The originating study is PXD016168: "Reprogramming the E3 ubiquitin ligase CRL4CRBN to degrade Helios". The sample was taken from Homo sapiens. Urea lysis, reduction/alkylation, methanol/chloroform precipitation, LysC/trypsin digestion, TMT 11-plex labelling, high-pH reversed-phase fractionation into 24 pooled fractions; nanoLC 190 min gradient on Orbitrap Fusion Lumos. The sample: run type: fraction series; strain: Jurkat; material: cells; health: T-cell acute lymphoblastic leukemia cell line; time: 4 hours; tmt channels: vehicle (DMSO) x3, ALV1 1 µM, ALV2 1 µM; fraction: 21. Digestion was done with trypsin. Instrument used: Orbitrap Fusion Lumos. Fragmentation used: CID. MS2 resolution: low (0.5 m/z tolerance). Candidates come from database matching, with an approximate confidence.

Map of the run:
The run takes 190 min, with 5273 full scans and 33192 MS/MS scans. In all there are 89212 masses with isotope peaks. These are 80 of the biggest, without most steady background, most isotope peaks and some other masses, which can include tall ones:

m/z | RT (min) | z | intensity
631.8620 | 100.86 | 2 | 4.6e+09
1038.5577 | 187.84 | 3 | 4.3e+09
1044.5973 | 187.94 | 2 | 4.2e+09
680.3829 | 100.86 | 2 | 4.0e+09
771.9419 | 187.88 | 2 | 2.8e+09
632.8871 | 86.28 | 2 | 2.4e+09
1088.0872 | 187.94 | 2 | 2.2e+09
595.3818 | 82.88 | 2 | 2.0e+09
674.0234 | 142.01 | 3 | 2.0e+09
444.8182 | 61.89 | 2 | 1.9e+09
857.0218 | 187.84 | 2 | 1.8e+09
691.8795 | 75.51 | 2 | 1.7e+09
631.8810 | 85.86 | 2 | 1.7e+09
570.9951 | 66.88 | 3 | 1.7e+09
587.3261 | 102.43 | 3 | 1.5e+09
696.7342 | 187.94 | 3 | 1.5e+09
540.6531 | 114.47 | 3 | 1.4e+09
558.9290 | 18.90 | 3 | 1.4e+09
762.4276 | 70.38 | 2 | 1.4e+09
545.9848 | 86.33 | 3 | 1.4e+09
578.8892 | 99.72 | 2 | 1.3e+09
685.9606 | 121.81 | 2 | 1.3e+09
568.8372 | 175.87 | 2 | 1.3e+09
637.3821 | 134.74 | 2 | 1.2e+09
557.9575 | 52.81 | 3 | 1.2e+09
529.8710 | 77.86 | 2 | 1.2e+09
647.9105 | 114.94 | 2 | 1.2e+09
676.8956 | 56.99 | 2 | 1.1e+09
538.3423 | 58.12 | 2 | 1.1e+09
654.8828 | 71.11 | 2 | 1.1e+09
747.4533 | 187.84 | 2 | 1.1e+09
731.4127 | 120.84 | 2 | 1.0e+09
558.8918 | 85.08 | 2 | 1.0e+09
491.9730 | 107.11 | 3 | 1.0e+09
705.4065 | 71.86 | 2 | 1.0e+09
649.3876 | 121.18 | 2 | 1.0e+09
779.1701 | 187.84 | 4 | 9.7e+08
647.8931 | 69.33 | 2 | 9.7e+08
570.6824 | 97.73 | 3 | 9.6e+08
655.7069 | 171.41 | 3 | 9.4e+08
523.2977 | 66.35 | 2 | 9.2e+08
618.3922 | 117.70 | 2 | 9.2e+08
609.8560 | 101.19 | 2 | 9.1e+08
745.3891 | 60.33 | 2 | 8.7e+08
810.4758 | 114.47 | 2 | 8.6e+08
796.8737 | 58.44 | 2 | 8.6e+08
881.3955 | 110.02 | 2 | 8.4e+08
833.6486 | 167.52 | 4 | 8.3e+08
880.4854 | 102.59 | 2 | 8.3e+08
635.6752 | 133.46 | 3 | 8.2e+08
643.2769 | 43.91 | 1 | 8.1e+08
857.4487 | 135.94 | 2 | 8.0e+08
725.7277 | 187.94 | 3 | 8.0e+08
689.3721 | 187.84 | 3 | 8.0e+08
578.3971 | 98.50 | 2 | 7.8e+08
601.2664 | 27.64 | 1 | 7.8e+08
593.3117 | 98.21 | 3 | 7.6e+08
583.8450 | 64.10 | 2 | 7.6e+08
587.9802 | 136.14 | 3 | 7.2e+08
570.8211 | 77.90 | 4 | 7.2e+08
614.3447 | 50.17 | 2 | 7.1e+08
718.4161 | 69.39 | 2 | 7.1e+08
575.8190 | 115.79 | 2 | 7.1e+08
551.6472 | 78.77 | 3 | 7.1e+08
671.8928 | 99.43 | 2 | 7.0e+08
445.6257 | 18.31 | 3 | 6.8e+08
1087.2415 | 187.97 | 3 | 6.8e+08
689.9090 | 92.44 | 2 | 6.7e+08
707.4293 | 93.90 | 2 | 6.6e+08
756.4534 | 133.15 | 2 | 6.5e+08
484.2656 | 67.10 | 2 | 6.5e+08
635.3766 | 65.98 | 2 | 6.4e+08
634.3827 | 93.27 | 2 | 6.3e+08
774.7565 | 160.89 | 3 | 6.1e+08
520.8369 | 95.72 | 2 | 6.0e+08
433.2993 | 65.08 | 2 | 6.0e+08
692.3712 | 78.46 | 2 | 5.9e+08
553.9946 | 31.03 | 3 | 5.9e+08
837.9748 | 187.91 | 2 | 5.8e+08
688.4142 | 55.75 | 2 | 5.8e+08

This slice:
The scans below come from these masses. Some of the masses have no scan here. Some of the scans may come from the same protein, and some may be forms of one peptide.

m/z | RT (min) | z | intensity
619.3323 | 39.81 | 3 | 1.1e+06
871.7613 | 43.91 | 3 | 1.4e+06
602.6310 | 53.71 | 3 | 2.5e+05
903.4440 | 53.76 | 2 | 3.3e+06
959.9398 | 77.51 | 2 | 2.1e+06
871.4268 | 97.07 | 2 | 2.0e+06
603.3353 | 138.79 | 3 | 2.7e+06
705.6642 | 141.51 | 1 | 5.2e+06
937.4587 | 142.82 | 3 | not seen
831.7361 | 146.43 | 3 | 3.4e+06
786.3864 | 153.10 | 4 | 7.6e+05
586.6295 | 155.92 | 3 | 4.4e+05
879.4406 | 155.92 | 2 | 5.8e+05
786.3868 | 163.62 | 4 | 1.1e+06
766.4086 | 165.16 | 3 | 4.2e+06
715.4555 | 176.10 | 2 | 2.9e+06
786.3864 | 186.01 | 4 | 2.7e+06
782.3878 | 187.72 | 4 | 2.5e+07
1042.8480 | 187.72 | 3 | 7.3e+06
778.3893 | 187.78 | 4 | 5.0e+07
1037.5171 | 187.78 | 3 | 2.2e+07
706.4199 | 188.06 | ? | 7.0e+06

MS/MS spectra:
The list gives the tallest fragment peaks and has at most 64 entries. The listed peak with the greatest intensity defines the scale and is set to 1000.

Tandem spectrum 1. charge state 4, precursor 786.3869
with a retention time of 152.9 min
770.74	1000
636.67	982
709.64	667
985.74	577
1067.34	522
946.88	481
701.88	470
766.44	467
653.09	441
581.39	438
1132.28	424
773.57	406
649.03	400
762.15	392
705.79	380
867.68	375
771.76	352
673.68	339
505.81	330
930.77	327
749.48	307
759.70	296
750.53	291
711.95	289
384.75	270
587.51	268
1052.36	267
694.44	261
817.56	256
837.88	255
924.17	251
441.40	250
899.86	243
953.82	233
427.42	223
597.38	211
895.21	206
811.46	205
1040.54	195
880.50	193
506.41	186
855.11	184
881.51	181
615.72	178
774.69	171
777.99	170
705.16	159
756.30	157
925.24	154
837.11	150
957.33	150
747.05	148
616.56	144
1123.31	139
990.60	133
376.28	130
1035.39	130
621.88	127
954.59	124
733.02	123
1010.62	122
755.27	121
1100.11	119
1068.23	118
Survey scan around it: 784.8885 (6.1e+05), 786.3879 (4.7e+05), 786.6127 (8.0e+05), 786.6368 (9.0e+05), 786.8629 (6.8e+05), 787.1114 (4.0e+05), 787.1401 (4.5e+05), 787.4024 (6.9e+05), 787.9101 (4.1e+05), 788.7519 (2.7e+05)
Candidate: (+229.16)-MVHNGIEYGDM(+15.99)QLIC(+57.02)EAYHLM(+15.99)K(+229.16)
Certainty: 0.99
Not ruled out: none close
From: 6-phosphogluconate dehydrogenase, decarboxylating (PGD, P52209)
Annotation:
376.28: y1
384.75: b5^2
441.40: b6^2
505.81: b7^2
587.51: b8^2
597.38: b3
636.67: y3
649.03: y8^2
694.44: b4-NH3
711.95: y15^3
747.05: b11^2
762.15: y10^2
773.57: y4
774.69: y4 isotope
867.68: b13^2
899.86: y12^2
924.17: b14^2
957.33: y13^2
985.74: y14^2
990.60: y6-NH3
1010.62: b7
1067.34: y15^2

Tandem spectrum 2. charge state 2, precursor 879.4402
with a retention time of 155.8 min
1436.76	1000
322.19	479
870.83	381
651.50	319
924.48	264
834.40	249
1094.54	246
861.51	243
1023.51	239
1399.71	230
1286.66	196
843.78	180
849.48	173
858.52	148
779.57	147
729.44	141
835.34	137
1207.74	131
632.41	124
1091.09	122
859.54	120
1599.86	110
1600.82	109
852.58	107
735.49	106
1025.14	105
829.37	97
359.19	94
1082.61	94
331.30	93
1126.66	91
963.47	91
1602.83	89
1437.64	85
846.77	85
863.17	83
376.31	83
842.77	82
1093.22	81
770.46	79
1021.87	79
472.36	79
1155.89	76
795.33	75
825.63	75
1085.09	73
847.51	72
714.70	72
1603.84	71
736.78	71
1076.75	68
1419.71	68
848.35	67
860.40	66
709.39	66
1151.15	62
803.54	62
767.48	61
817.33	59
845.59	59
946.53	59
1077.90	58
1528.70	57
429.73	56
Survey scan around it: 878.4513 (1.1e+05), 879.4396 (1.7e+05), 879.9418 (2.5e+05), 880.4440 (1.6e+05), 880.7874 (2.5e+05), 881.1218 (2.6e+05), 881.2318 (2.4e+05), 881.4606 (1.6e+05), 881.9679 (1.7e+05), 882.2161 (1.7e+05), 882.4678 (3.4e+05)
Candidate: (+229.16)-EIC(+57.02)YEVALNDFR
Certainty: 0.99
Not ruled out: none close
From: Isoform 3 of Kinesin-like protein KIF1B (KIF1B, O60333-3)
Annotation:
322.19: y2
331.30: a1
359.19: b1
472.36: b2
632.41: b3
735.49: y6
767.48: a4
795.33: b4
834.40: y7
835.34: y7 isotope
870.83: precursor-H2O^2
924.48: b5
946.53: y8-NH3
963.47: y8
1023.51: b6
1094.54: b7
1126.66: y9
1207.74: b8
1286.66: y10
1399.71: y11
1419.71: b10-NH3
1436.76: b10
1437.64: b10 isotope

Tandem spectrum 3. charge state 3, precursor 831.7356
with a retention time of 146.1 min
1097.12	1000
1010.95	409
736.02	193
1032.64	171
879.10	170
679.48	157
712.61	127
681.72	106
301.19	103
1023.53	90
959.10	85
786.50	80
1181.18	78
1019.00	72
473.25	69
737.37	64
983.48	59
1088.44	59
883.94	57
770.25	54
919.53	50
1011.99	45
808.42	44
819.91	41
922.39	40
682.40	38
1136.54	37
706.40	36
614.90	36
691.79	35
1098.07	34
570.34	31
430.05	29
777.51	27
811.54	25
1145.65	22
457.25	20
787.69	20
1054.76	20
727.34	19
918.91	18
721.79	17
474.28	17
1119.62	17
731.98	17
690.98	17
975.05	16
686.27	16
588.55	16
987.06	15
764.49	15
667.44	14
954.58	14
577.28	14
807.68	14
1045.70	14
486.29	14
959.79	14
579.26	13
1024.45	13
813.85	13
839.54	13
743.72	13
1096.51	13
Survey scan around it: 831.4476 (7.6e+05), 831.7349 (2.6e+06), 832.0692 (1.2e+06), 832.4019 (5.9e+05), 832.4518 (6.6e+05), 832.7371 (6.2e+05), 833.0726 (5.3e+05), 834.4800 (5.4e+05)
Candidate: (+229.16)-AYHEQLSVAEITNAC(+57.02)FEPAN
Certainty: 0.98
Not ruled out: none close
From: Tubulin alpha-1A chain (TUBA1A, Q71U36) (or a close relative)
Annotation:
614.90: b9^2
679.48: b10^2
736.02: b11^2
737.37: y6
777.51: b12-H2O^2
786.50: b12^2
808.42: y7
879.10: b14^2
922.39: y8
959.10: b15^2
1023.53: y9
1024.45: y9 isotope
1032.64: b16^2
1097.12: y19^2 or b17^2
1136.54: y10
1145.65: b18^2
1181.18: b19^2

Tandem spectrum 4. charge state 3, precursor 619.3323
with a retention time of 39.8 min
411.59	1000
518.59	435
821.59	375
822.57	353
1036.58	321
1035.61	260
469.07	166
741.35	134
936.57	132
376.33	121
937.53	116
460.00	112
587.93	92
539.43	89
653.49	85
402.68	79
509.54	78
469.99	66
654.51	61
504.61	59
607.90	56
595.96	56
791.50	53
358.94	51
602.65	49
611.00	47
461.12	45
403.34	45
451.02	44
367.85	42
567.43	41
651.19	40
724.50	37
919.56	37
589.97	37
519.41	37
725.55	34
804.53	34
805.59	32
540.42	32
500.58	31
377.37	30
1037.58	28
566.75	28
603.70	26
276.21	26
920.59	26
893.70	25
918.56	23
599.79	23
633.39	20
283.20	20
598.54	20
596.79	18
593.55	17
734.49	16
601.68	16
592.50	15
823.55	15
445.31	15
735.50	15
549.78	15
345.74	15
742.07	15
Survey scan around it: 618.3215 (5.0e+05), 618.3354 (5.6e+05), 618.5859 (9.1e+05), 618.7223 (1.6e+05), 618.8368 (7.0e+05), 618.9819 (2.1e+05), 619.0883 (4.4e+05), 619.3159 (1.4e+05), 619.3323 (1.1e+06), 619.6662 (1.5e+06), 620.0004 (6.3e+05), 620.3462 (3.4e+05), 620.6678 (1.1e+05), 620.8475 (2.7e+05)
Candidate: (+229.16)-SQSTTSDVPANYK(+229.16)
Certainty: 0.99
Not ruled out: none close
From: TBC1 domain family member 22B (TBC1D22B, Q9NU19)
Annotation:
376.33: y1
377.37: y1 isotope
411.59: b6^2
445.31: b2
460.00: b7-H2O^2
469.07: b7^2
518.59: y7^2 or b8^2
539.43: y2
540.42: y2 isotope
633.39: b4
653.49: y3
724.50: y4
734.49: b5
741.35: b12^2
821.59: y5
918.56: b7-H2O
936.57: b7
1035.61: y7 or b8

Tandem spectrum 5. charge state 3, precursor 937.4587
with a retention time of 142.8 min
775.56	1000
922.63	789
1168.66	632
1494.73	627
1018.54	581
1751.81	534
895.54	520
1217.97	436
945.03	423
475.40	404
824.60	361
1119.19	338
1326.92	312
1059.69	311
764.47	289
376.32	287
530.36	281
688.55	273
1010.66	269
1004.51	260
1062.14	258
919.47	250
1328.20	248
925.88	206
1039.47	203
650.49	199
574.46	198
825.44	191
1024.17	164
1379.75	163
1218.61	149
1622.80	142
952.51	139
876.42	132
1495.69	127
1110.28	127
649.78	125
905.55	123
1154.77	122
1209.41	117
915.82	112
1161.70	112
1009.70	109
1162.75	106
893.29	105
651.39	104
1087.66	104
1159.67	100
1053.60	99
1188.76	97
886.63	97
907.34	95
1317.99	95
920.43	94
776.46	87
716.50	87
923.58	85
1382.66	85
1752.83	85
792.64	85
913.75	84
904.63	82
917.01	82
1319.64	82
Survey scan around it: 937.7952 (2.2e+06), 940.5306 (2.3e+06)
Candidate: (+229.16)-FC(+57.02)NIMGSSN(-17.03)GVDQEHFSNVVK(+229.16)
Certainty: 0.65
Not ruled out: none close
From: Tropomodulin-3 (TMOD3, Q9NYL9), if the peptide is right
Annotation:
376.32: y1
475.40: y2
530.36: y7^2 or y12^3
574.46: y3
688.55: y4
716.50: y10^2
764.47: b4
775.56: y5
776.46: y5 isotope
876.42: b14^2
886.63: y14^2
895.54: b5
904.63: y6-H2O
905.55: y6-NH3
922.63: y6
923.58: y6 isotope
945.03: b15^2
952.51: b6
1009.70: b16-H2O^2
1018.54: b16^2
1024.17: y17^2
1039.47: b7
1059.69: y7
1062.14: b17^2
1110.28: b18-H2O^2
1119.19: b18^2
1159.67: b19-H2O^2
1168.66: b19^2
1188.76: y8
1217.97: y20^2 or b20^2
1379.75: b11
1494.73: b12
1495.69: b12 isotope
1622.80: b13
1751.81: b14
1752.83: b14 isotope

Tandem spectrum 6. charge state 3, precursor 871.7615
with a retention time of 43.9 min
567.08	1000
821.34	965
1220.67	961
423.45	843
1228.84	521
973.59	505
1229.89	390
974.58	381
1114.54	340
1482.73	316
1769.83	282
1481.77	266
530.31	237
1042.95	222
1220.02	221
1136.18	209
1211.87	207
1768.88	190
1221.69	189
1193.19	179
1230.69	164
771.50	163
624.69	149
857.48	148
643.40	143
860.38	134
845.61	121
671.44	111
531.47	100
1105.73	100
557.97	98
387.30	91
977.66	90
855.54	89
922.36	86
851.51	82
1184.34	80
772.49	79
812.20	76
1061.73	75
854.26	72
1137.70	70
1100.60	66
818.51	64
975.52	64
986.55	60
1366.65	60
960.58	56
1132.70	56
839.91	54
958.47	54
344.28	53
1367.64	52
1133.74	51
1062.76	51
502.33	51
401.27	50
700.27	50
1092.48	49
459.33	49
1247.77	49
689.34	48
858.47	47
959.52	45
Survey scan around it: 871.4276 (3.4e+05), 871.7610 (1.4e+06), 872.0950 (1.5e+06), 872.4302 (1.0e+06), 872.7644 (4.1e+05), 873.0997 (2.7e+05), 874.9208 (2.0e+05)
Candidate: (+229.16)-NGELQSDYTEDATDTK(+229.16)PDR
Certainty: 0.99
Not ruled out: none close
From: Roquin-2 (RC3H2, Q9HBD1)
Annotation:
344.28: b1
387.30: y3
401.27: b2
423.45: y5^2
502.33: a3
530.31: b3
531.47: b3 isotope
567.08: y8^2
624.69: y9^2
643.40: b4
771.50: b5
772.49: b5 isotope
812.20: y12-H2O^2
818.51: b13-H2O^2
821.34: y12^2
845.61: y5
922.36: y14^2
960.58: y6
973.59: b7
974.58: b7 isotope
1042.95: y16^2
1061.73: y7
1062.76: y7 isotope
1114.54: b16^2
1132.70: y8
1220.02: b18^2
1247.77: y9
1366.65: b10
1367.64: b10 isotope
1481.77: b11
1768.88: b14

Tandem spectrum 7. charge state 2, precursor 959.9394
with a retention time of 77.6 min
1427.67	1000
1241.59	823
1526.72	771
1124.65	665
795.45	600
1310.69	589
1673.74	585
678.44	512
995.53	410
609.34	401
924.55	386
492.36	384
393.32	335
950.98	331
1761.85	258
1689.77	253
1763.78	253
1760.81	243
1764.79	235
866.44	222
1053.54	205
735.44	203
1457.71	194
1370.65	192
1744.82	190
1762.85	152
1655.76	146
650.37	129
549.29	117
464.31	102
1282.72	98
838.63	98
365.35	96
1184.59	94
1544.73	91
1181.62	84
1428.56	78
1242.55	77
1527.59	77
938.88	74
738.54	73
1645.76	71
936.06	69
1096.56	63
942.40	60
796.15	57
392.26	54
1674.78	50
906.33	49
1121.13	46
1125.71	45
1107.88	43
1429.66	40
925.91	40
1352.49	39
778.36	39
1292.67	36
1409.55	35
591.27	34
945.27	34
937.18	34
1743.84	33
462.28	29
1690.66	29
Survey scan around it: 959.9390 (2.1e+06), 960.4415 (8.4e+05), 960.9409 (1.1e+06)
Candidate: (+229.16)-YVGEGMEEGEFSEAR
Certainty: 0.99
Not ruled out: none close
From: Tubulin alpha-1A chain (TUBA1A, Q71U36) (or a close relative)
Annotation:
365.35: a1
393.32: b1
462.28: y4
464.31: a2
492.36: b2
549.29: b3
591.27: y5-H2O
609.34: y5
650.37: a4
678.44: b4
735.44: b5
738.54: y6
778.36: y7-NH3
795.45: y7
838.63: a6
866.44: b6
906.33: y8-H2O
924.55: y8
950.98: precursor-H2O^2
995.53: b7
1053.54: y9
1096.56: a8
1124.65: b8
1125.71: b8 isotope
1181.62: b9
1184.59: y10
1241.59: y11
1242.55: y11 isotope
1282.72: a10
1292.67: b10-H2O
1310.69: b10
1352.49: y12-H2O
1370.65: y12
1409.55: y13-H2O
1427.67: y13
1428.56: y13 isotope
1457.71: b11
1526.72: y14
1527.59: y14 isotope
1544.73: b12
1645.76: a13
1655.76: b13-H2O
1673.74: b13
1674.78: b13 isotope
1744.82: b14

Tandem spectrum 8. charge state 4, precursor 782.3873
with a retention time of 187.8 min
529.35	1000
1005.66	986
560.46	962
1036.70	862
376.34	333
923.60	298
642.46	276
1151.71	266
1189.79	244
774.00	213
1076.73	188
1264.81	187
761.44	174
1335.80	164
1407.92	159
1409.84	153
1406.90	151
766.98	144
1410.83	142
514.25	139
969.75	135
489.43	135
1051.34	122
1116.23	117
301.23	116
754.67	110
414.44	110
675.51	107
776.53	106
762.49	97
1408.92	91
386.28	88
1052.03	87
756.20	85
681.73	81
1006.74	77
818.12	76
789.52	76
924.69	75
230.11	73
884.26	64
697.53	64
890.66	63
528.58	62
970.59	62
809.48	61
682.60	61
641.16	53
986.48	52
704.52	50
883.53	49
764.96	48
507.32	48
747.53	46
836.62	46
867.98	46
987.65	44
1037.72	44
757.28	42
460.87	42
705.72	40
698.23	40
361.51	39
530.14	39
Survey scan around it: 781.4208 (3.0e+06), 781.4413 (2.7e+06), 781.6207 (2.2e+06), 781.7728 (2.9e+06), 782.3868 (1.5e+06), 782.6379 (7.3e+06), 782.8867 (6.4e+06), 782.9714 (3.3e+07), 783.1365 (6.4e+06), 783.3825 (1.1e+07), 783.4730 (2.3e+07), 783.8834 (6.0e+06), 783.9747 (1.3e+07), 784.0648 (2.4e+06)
Candidate: (+229.16)-M(+15.99)VHNGIEYGDMQLIC(+57.02)EAYHLMK(+229.16)
Certainty: 0.98
Not ruled out: none close
From: 6-phosphogluconate dehydrogenase, decarboxylating (PGD, P52209)
Annotation:
376.34: y1
460.87: y5^2
489.43: y2-H2O
507.32: y2
514.25: b7^2
681.73: b10^2
697.53: y9^2
818.12: y11^2
883.53: y12^2
969.75: y14^2
1051.34: y15^2
1189.79: b8

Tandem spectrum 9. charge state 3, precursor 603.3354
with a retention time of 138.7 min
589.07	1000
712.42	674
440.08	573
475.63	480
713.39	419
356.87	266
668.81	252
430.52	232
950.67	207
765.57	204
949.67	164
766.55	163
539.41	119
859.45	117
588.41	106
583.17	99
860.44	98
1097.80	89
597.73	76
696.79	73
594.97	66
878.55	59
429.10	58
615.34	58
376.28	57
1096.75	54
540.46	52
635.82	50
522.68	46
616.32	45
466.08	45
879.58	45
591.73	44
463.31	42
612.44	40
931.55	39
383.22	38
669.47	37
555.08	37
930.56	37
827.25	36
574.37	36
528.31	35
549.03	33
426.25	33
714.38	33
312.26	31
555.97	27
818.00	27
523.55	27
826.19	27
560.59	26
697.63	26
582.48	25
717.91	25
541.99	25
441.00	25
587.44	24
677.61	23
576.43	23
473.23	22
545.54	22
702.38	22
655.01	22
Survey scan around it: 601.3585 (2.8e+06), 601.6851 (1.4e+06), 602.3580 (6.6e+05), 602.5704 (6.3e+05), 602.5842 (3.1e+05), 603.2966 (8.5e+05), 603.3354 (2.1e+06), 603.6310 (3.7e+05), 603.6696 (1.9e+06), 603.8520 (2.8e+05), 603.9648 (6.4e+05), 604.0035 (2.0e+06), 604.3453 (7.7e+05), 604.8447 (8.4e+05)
Candidate: (+229.16)-PVLPELAFPSSEHR
Certainty: 0.99
Not ruled out: none close
From: WASH complex subunit 2A (WASHC2A, Q641Q2) (or a close relative)
Annotation:
312.26: y2
356.87: y6^2
426.25: b2
430.52: y7^2
440.08: b6^2
475.63: b7^2
528.31: y4
539.41: b3
540.46: b3 isotope
588.41: b9-H2O^2
615.34: y5
712.42: y6
765.57: b5
859.45: y7
878.55: b6
930.56: y8
949.67: b7
1096.75: b8

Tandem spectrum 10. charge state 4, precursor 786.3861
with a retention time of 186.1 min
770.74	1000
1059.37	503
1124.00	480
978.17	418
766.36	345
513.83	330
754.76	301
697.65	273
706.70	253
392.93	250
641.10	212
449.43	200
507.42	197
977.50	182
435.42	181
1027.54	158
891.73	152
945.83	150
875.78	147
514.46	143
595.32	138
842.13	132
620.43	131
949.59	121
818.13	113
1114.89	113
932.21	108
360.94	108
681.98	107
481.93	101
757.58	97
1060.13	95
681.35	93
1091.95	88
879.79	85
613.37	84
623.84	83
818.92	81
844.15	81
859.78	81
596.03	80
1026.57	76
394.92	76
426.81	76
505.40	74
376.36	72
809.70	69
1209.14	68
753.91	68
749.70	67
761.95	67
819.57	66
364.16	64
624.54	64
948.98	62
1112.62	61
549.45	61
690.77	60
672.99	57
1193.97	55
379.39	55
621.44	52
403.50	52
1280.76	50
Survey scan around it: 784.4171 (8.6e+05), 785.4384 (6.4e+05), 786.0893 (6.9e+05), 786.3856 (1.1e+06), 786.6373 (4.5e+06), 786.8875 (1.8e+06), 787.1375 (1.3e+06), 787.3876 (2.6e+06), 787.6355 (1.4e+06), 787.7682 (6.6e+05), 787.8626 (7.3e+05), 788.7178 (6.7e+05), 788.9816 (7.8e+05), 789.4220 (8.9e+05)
Compared with scan 8, this peptide measures about 16.00 Da heavier. Shared peaks include scan 8's b7^2, b10^2, y1, y2, y9^2 and y11^2. Moved by the same mass, divided by the ion's charge: that scan's y12^2 to 891.73, y14^2 to 977.50, y15^2 to 1059.37.
Candidate: (+229.16)-M(+15.99)VHNGIEYGDM(+15.99)QLIC(+57.02)EAYHLMK(+229.16)
Certainty: 0.99
Not ruled out: none close
From: 6-phosphogluconate dehydrogenase, decarboxylating (PGD, P52209)
Annotation:
364.16: b4^2
376.36: y1
379.39: y4^2
392.93: b5^2
449.43: b6^2
507.42: y2
513.83: b7^2
595.32: b3-H2O or b8^2
613.37: b3
620.43: y3
621.44: y3 isotope
623.84: b9^2
641.10: y8^2
681.35: b10^2
697.65: y9^2
706.70: y15^3
749.70: y16^3
753.91: y10^2
754.76: b11^2
757.58: y4
766.36: b5-H2O
818.13: y11^2
844.15: y19^3
875.78: b13^2
891.73: y12^2
932.21: b14^2
948.98: y13^2
977.50: y14^2
1026.57: b7
1059.37: y15^2
1124.00: y16^2
1280.76: y8

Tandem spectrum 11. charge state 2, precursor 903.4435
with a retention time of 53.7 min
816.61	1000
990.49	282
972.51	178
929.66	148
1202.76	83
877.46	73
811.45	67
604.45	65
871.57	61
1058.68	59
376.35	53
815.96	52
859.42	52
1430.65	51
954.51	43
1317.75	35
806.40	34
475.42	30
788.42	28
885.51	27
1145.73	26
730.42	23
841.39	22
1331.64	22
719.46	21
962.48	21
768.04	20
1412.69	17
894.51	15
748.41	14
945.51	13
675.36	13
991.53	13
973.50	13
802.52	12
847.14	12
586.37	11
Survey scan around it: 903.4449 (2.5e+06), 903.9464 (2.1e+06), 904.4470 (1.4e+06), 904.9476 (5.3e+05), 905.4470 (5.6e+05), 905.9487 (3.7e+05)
Candidate: LASGC(+57.02)DGSEIPDEVK(+229.16)
Certainty: 0.99
Not ruled out: none close
From: STE20/SPS1-related proline-alanine-rich protein kinase (STK39, Q9UEW8)
Annotation:
376.35: y1
475.42: y2
604.45: y3
719.46: y4
748.41: b8
768.04: y12^2
811.45: y13^2
816.61: y5
859.42: b9-H2O
877.46: b9
929.66: y6
962.48: a10
972.51: b10-H2O
990.49: b10
991.53: b10 isotope
1058.68: y7
1145.73: y8
1202.76: y9
1317.75: y10
1331.64: b13
1412.69: b14-H2O
1430.65: b14

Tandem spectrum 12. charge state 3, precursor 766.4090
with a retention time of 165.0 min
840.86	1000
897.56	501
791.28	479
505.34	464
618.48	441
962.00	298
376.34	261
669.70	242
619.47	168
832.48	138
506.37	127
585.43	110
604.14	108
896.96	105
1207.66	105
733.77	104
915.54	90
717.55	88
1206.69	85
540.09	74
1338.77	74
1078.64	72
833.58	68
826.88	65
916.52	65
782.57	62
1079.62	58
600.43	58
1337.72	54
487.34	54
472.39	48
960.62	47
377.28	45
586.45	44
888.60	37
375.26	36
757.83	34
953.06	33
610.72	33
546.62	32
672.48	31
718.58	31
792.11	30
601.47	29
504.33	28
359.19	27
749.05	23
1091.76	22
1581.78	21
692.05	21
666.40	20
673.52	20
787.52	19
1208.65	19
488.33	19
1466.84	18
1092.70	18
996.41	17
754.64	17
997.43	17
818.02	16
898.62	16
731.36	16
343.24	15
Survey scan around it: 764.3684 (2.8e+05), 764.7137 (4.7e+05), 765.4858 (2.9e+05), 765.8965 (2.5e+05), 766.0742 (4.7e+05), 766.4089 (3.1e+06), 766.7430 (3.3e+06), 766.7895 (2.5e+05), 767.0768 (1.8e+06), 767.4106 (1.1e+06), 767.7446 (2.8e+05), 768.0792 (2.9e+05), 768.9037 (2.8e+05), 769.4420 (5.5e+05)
Candidate: (+229.16)-EILSDQYQMQDVLEK(+229.16)
Certainty: 0.99
Not ruled out: none close
From: Spindle and centriole-associated protein 1 (SPICE1, Q8N0Z3)
Annotation:
376.34: y1
377.28: y1 isotope
472.39: b2
487.34: y2-H2O
488.33: y2-H2O isotope
505.34: y2
506.37: y2 isotope
540.09: b7^2
546.62: y7^2
585.43: b3
586.45: b3 isotope
600.43: y3-H2O
604.14: b8^2
618.48: y3
619.47: y3 isotope
669.70: b9^2
672.48: b4
692.05: y9^2
717.55: y4
718.58: y4 isotope
733.77: b10^2
787.52: b5
791.28: b11^2
832.48: y5
833.58: y5 isotope
840.86: b12^2
896.96: b13^2
915.54: b6
916.52: b6 isotope
960.62: y6
1078.64: b7
1079.62: b7 isotope
1091.76: y7
1092.70: y7 isotope
1206.69: b8
1337.72: b9

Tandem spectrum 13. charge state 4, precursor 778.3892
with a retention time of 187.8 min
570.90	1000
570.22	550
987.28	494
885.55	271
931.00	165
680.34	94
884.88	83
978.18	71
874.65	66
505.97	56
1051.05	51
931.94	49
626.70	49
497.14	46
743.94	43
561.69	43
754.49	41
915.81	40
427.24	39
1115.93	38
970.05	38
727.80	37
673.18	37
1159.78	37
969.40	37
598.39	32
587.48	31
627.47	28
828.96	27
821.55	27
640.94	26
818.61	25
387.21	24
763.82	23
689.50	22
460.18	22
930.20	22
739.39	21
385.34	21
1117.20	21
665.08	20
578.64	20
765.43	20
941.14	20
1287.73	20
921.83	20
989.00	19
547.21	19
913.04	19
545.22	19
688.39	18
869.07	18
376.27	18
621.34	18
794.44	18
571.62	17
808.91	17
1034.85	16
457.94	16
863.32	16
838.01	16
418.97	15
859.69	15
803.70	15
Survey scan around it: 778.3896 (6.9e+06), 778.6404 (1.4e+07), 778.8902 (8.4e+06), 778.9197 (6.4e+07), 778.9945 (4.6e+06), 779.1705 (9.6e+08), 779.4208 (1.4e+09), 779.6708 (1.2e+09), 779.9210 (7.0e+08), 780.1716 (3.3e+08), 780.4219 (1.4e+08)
Relative to scan 8, this peptide measures about 15.99 Da lighter. Shared peaks include scan 8's y14^2 and y15^2. Shifted by that mass, divided by the ion's charge: scan 8's b7^2 to 505.97.
Candidate: (+229.16)-MVHNGIEYGDMQLIC(+57.02)EAYHLMK(+229.16)
Certainty: 0.99
Not ruled out: none close
From: 6-phosphogluconate dehydrogenase, decarboxylating (PGD, P52209)
Annotation:
460.18: b2
505.97: b7^2
587.48: b8^2
884.88: y20^3
969.40: y14^2
987.28: b15-H2O^2
1051.05: y15^2

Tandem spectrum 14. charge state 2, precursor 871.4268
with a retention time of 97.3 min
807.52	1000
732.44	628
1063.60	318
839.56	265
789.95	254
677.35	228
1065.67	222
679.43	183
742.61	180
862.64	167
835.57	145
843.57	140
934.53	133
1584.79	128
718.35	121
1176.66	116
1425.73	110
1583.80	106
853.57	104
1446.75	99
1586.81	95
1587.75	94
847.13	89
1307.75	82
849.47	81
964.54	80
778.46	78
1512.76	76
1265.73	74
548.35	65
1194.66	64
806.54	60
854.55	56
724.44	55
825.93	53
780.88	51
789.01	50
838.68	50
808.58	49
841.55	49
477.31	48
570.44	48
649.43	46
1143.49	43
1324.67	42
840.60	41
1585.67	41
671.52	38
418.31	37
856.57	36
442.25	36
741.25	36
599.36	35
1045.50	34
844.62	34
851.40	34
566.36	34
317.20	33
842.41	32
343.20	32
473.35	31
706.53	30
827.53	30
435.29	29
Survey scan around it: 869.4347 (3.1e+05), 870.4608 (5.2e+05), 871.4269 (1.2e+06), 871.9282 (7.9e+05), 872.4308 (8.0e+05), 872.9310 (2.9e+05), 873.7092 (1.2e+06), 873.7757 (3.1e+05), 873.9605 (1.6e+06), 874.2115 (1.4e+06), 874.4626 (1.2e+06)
Candidate: (+229.16)-SC(+57.02)AETGVELMRPY
Certainty: 0.99
Not ruled out: none close
From: Ubiquitin-like domain-containing CTD phosphatase 1 (UBLCP1, Q8WVY7)
Annotation:
317.20: b1
418.31: y3-NH3
435.29: y3
477.31: b2
566.36: y4
649.43: a4
677.35: b4
679.43: y5
732.44: b11^2
778.46: b5
807.52: a6
835.57: b6
862.64: precursor-H2O^2
934.53: b7
964.54: y8
1045.50: b8-H2O
1063.60: b8
1065.67: y9
1176.66: b9
1194.66: y10
1265.73: y11
1307.75: b10
1425.73: y12
1446.75: b11-NH3

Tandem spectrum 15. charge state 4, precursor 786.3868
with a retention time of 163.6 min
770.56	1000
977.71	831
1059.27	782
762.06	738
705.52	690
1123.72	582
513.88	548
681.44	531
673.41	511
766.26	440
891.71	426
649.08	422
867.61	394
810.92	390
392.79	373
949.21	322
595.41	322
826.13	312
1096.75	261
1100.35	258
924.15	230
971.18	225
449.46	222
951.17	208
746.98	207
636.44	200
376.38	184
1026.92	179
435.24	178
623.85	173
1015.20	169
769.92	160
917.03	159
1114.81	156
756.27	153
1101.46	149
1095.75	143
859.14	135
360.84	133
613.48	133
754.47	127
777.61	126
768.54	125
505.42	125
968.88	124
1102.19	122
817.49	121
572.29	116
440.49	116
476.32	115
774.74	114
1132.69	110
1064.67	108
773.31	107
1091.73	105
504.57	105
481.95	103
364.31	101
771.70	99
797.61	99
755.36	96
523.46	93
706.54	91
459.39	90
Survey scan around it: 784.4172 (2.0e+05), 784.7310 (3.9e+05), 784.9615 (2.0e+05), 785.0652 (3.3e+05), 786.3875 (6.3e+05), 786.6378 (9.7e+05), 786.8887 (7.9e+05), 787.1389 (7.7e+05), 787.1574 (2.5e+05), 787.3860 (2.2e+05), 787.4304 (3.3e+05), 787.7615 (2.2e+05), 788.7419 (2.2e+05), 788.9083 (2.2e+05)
The same precursor as scan 1, but 11 min later. A modification may sit on another residue here, which would move the fragments between the two sites. Recurring here: scan 1's b11^2, b13^2, b14^2, y1, y3, y4, y8^2 and y10^2.
Candidate: (+229.16)-M(+15.99)VHNGIEYGDMQLIC(+57.02)EAYHLM(+15.99)K(+229.16)
Certainty: 0.99
Not ruled out: none close
From: 6-phosphogluconate dehydrogenase, decarboxylating (PGD, P52209)
Annotation:
364.31: b4^2
376.38: y1
392.79: b5^2
449.46: b6^2
476.32: b2
513.88: b7^2
523.46: y2
595.41: b8^2 or b3-H2O
613.48: b3
623.85: b9^2
636.44: y3
649.08: y8^2
681.44: b10^2
705.52: y9^2
746.98: b11^2
762.06: y10^2
773.31: y4
810.92: b12^2
826.13: y11^2
867.61: b13^2
891.71: y12^2
924.15: b14^2
949.21: y13^2
977.71: y14^2
1059.27: y15^2
1123.72: y16^2

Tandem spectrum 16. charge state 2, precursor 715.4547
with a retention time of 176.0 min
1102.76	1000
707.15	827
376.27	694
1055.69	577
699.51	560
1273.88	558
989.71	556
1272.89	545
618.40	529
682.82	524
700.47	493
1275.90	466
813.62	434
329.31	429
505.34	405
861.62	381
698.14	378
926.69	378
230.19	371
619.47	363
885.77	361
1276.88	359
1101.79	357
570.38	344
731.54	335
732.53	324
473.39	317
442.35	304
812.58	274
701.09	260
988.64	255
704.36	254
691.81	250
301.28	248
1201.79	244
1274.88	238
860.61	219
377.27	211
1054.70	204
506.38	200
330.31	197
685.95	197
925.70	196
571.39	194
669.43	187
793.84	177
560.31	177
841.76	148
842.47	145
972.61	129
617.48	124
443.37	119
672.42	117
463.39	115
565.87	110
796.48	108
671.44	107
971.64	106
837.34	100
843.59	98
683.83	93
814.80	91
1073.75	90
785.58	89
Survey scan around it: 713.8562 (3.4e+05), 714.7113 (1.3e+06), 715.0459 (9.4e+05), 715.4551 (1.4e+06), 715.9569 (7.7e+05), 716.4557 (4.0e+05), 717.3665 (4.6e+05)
Candidate: (+229.16)-VLQEILEK(+229.16)
Certainty: 0.99
Not ruled out: none close
From: YEATS domain-containing protein 2 (YEATS2, Q9ULM3)
Annotation:
301.28: a1
329.31: b1
376.27: y1
377.27: y1 isotope
442.35: b2
443.37: b2 isotope
505.34: y2
570.38: b3
618.40: y3
671.44: a4
699.51: b4
731.54: y4
812.58: b5
860.61: y5
925.70: b6
971.64: y6-NH3
988.64: y6
1054.70: b7
1101.79: y7

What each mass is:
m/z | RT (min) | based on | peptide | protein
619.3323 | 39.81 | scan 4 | (+229.16)-SQSTTSDVPANYK(+229.16) | TBC1D22B
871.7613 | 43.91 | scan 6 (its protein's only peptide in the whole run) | (+229.16)-NGELQSDYTEDATDTK(+229.16)PDR | RC3H2 (rests on one peptide)
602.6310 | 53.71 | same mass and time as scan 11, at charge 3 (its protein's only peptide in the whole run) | LASGC(+57.02)DGSEIPDEVK(+229.16) | STK39 (rests on one peptide)
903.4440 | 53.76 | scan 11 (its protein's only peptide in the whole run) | LASGC(+57.02)DGSEIPDEVK(+229.16) | STK39 (rests on one peptide)
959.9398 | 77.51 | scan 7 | (+229.16)-YVGEGMEEGEFSEAR | TUBA1A (or a close relative)
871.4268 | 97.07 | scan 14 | (+229.16)-SC(+57.02)AETGVELMRPY | UBLCP1
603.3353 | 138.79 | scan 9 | (+229.16)-PVLPELAFPSSEHR | WASHC2A (or a close relative)
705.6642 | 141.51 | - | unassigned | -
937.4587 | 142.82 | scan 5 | (+229.16)-FC(+57.02)NIMGSSN(-17.03)GVDQEHFSNVVK(+229.16) (uncertain) | TMOD3, if the peptide is right
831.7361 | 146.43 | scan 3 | (+229.16)-AYHEQLSVAEITNAC(+57.02)FEPAN | TUBA1A (or a close relative)
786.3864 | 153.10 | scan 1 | (+229.16)-MVHNGIEYGDM(+15.99)QLIC(+57.02)EAYHLM(+15.99)K(+229.16) | PGD
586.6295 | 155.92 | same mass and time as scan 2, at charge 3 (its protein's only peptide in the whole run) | (+229.16)-EIC(+57.02)YEVALNDFR | KIF1B (rests on one peptide)
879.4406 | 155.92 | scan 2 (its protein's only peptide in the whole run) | (+229.16)-EIC(+57.02)YEVALNDFR | KIF1B (rests on one peptide)
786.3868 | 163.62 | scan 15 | (+229.16)-M(+15.99)VHNGIEYGDMQLIC(+57.02)EAYHLM(+15.99)K(+229.16) | PGD
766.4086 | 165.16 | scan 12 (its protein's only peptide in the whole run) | (+229.16)-EILSDQYQMQDVLEK(+229.16) | SPICE1 (rests on one peptide)
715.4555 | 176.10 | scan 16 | (+229.16)-VLQEILEK(+229.16) | YEATS2
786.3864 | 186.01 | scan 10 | (+229.16)-M(+15.99)VHNGIEYGDM(+15.99)QLIC(+57.02)EAYHLMK(+229.16) | PGD
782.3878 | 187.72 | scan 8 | (+229.16)-M(+15.99)VHNGIEYGDMQLIC(+57.02)EAYHLMK(+229.16) | PGD
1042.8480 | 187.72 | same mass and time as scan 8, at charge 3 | (+229.16)-M(+15.99)VHNGIEYGDMQLIC(+57.02)EAYHLMK(+229.16) | PGD
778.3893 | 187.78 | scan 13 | (+229.16)-MVHNGIEYGDMQLIC(+57.02)EAYHLMK(+229.16) | PGD
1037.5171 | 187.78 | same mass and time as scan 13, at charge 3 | (+229.16)-MVHNGIEYGDMQLIC(+57.02)EAYHLMK(+229.16) | PGD
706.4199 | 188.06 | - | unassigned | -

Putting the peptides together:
- Scans 3 and 7: 2 peptides of Tubulin alpha-1A chain (TUBA1A, Q71U36). These scans cover residues 281-300 and 408-422 of its 451 residues. Each could also come from a close relative.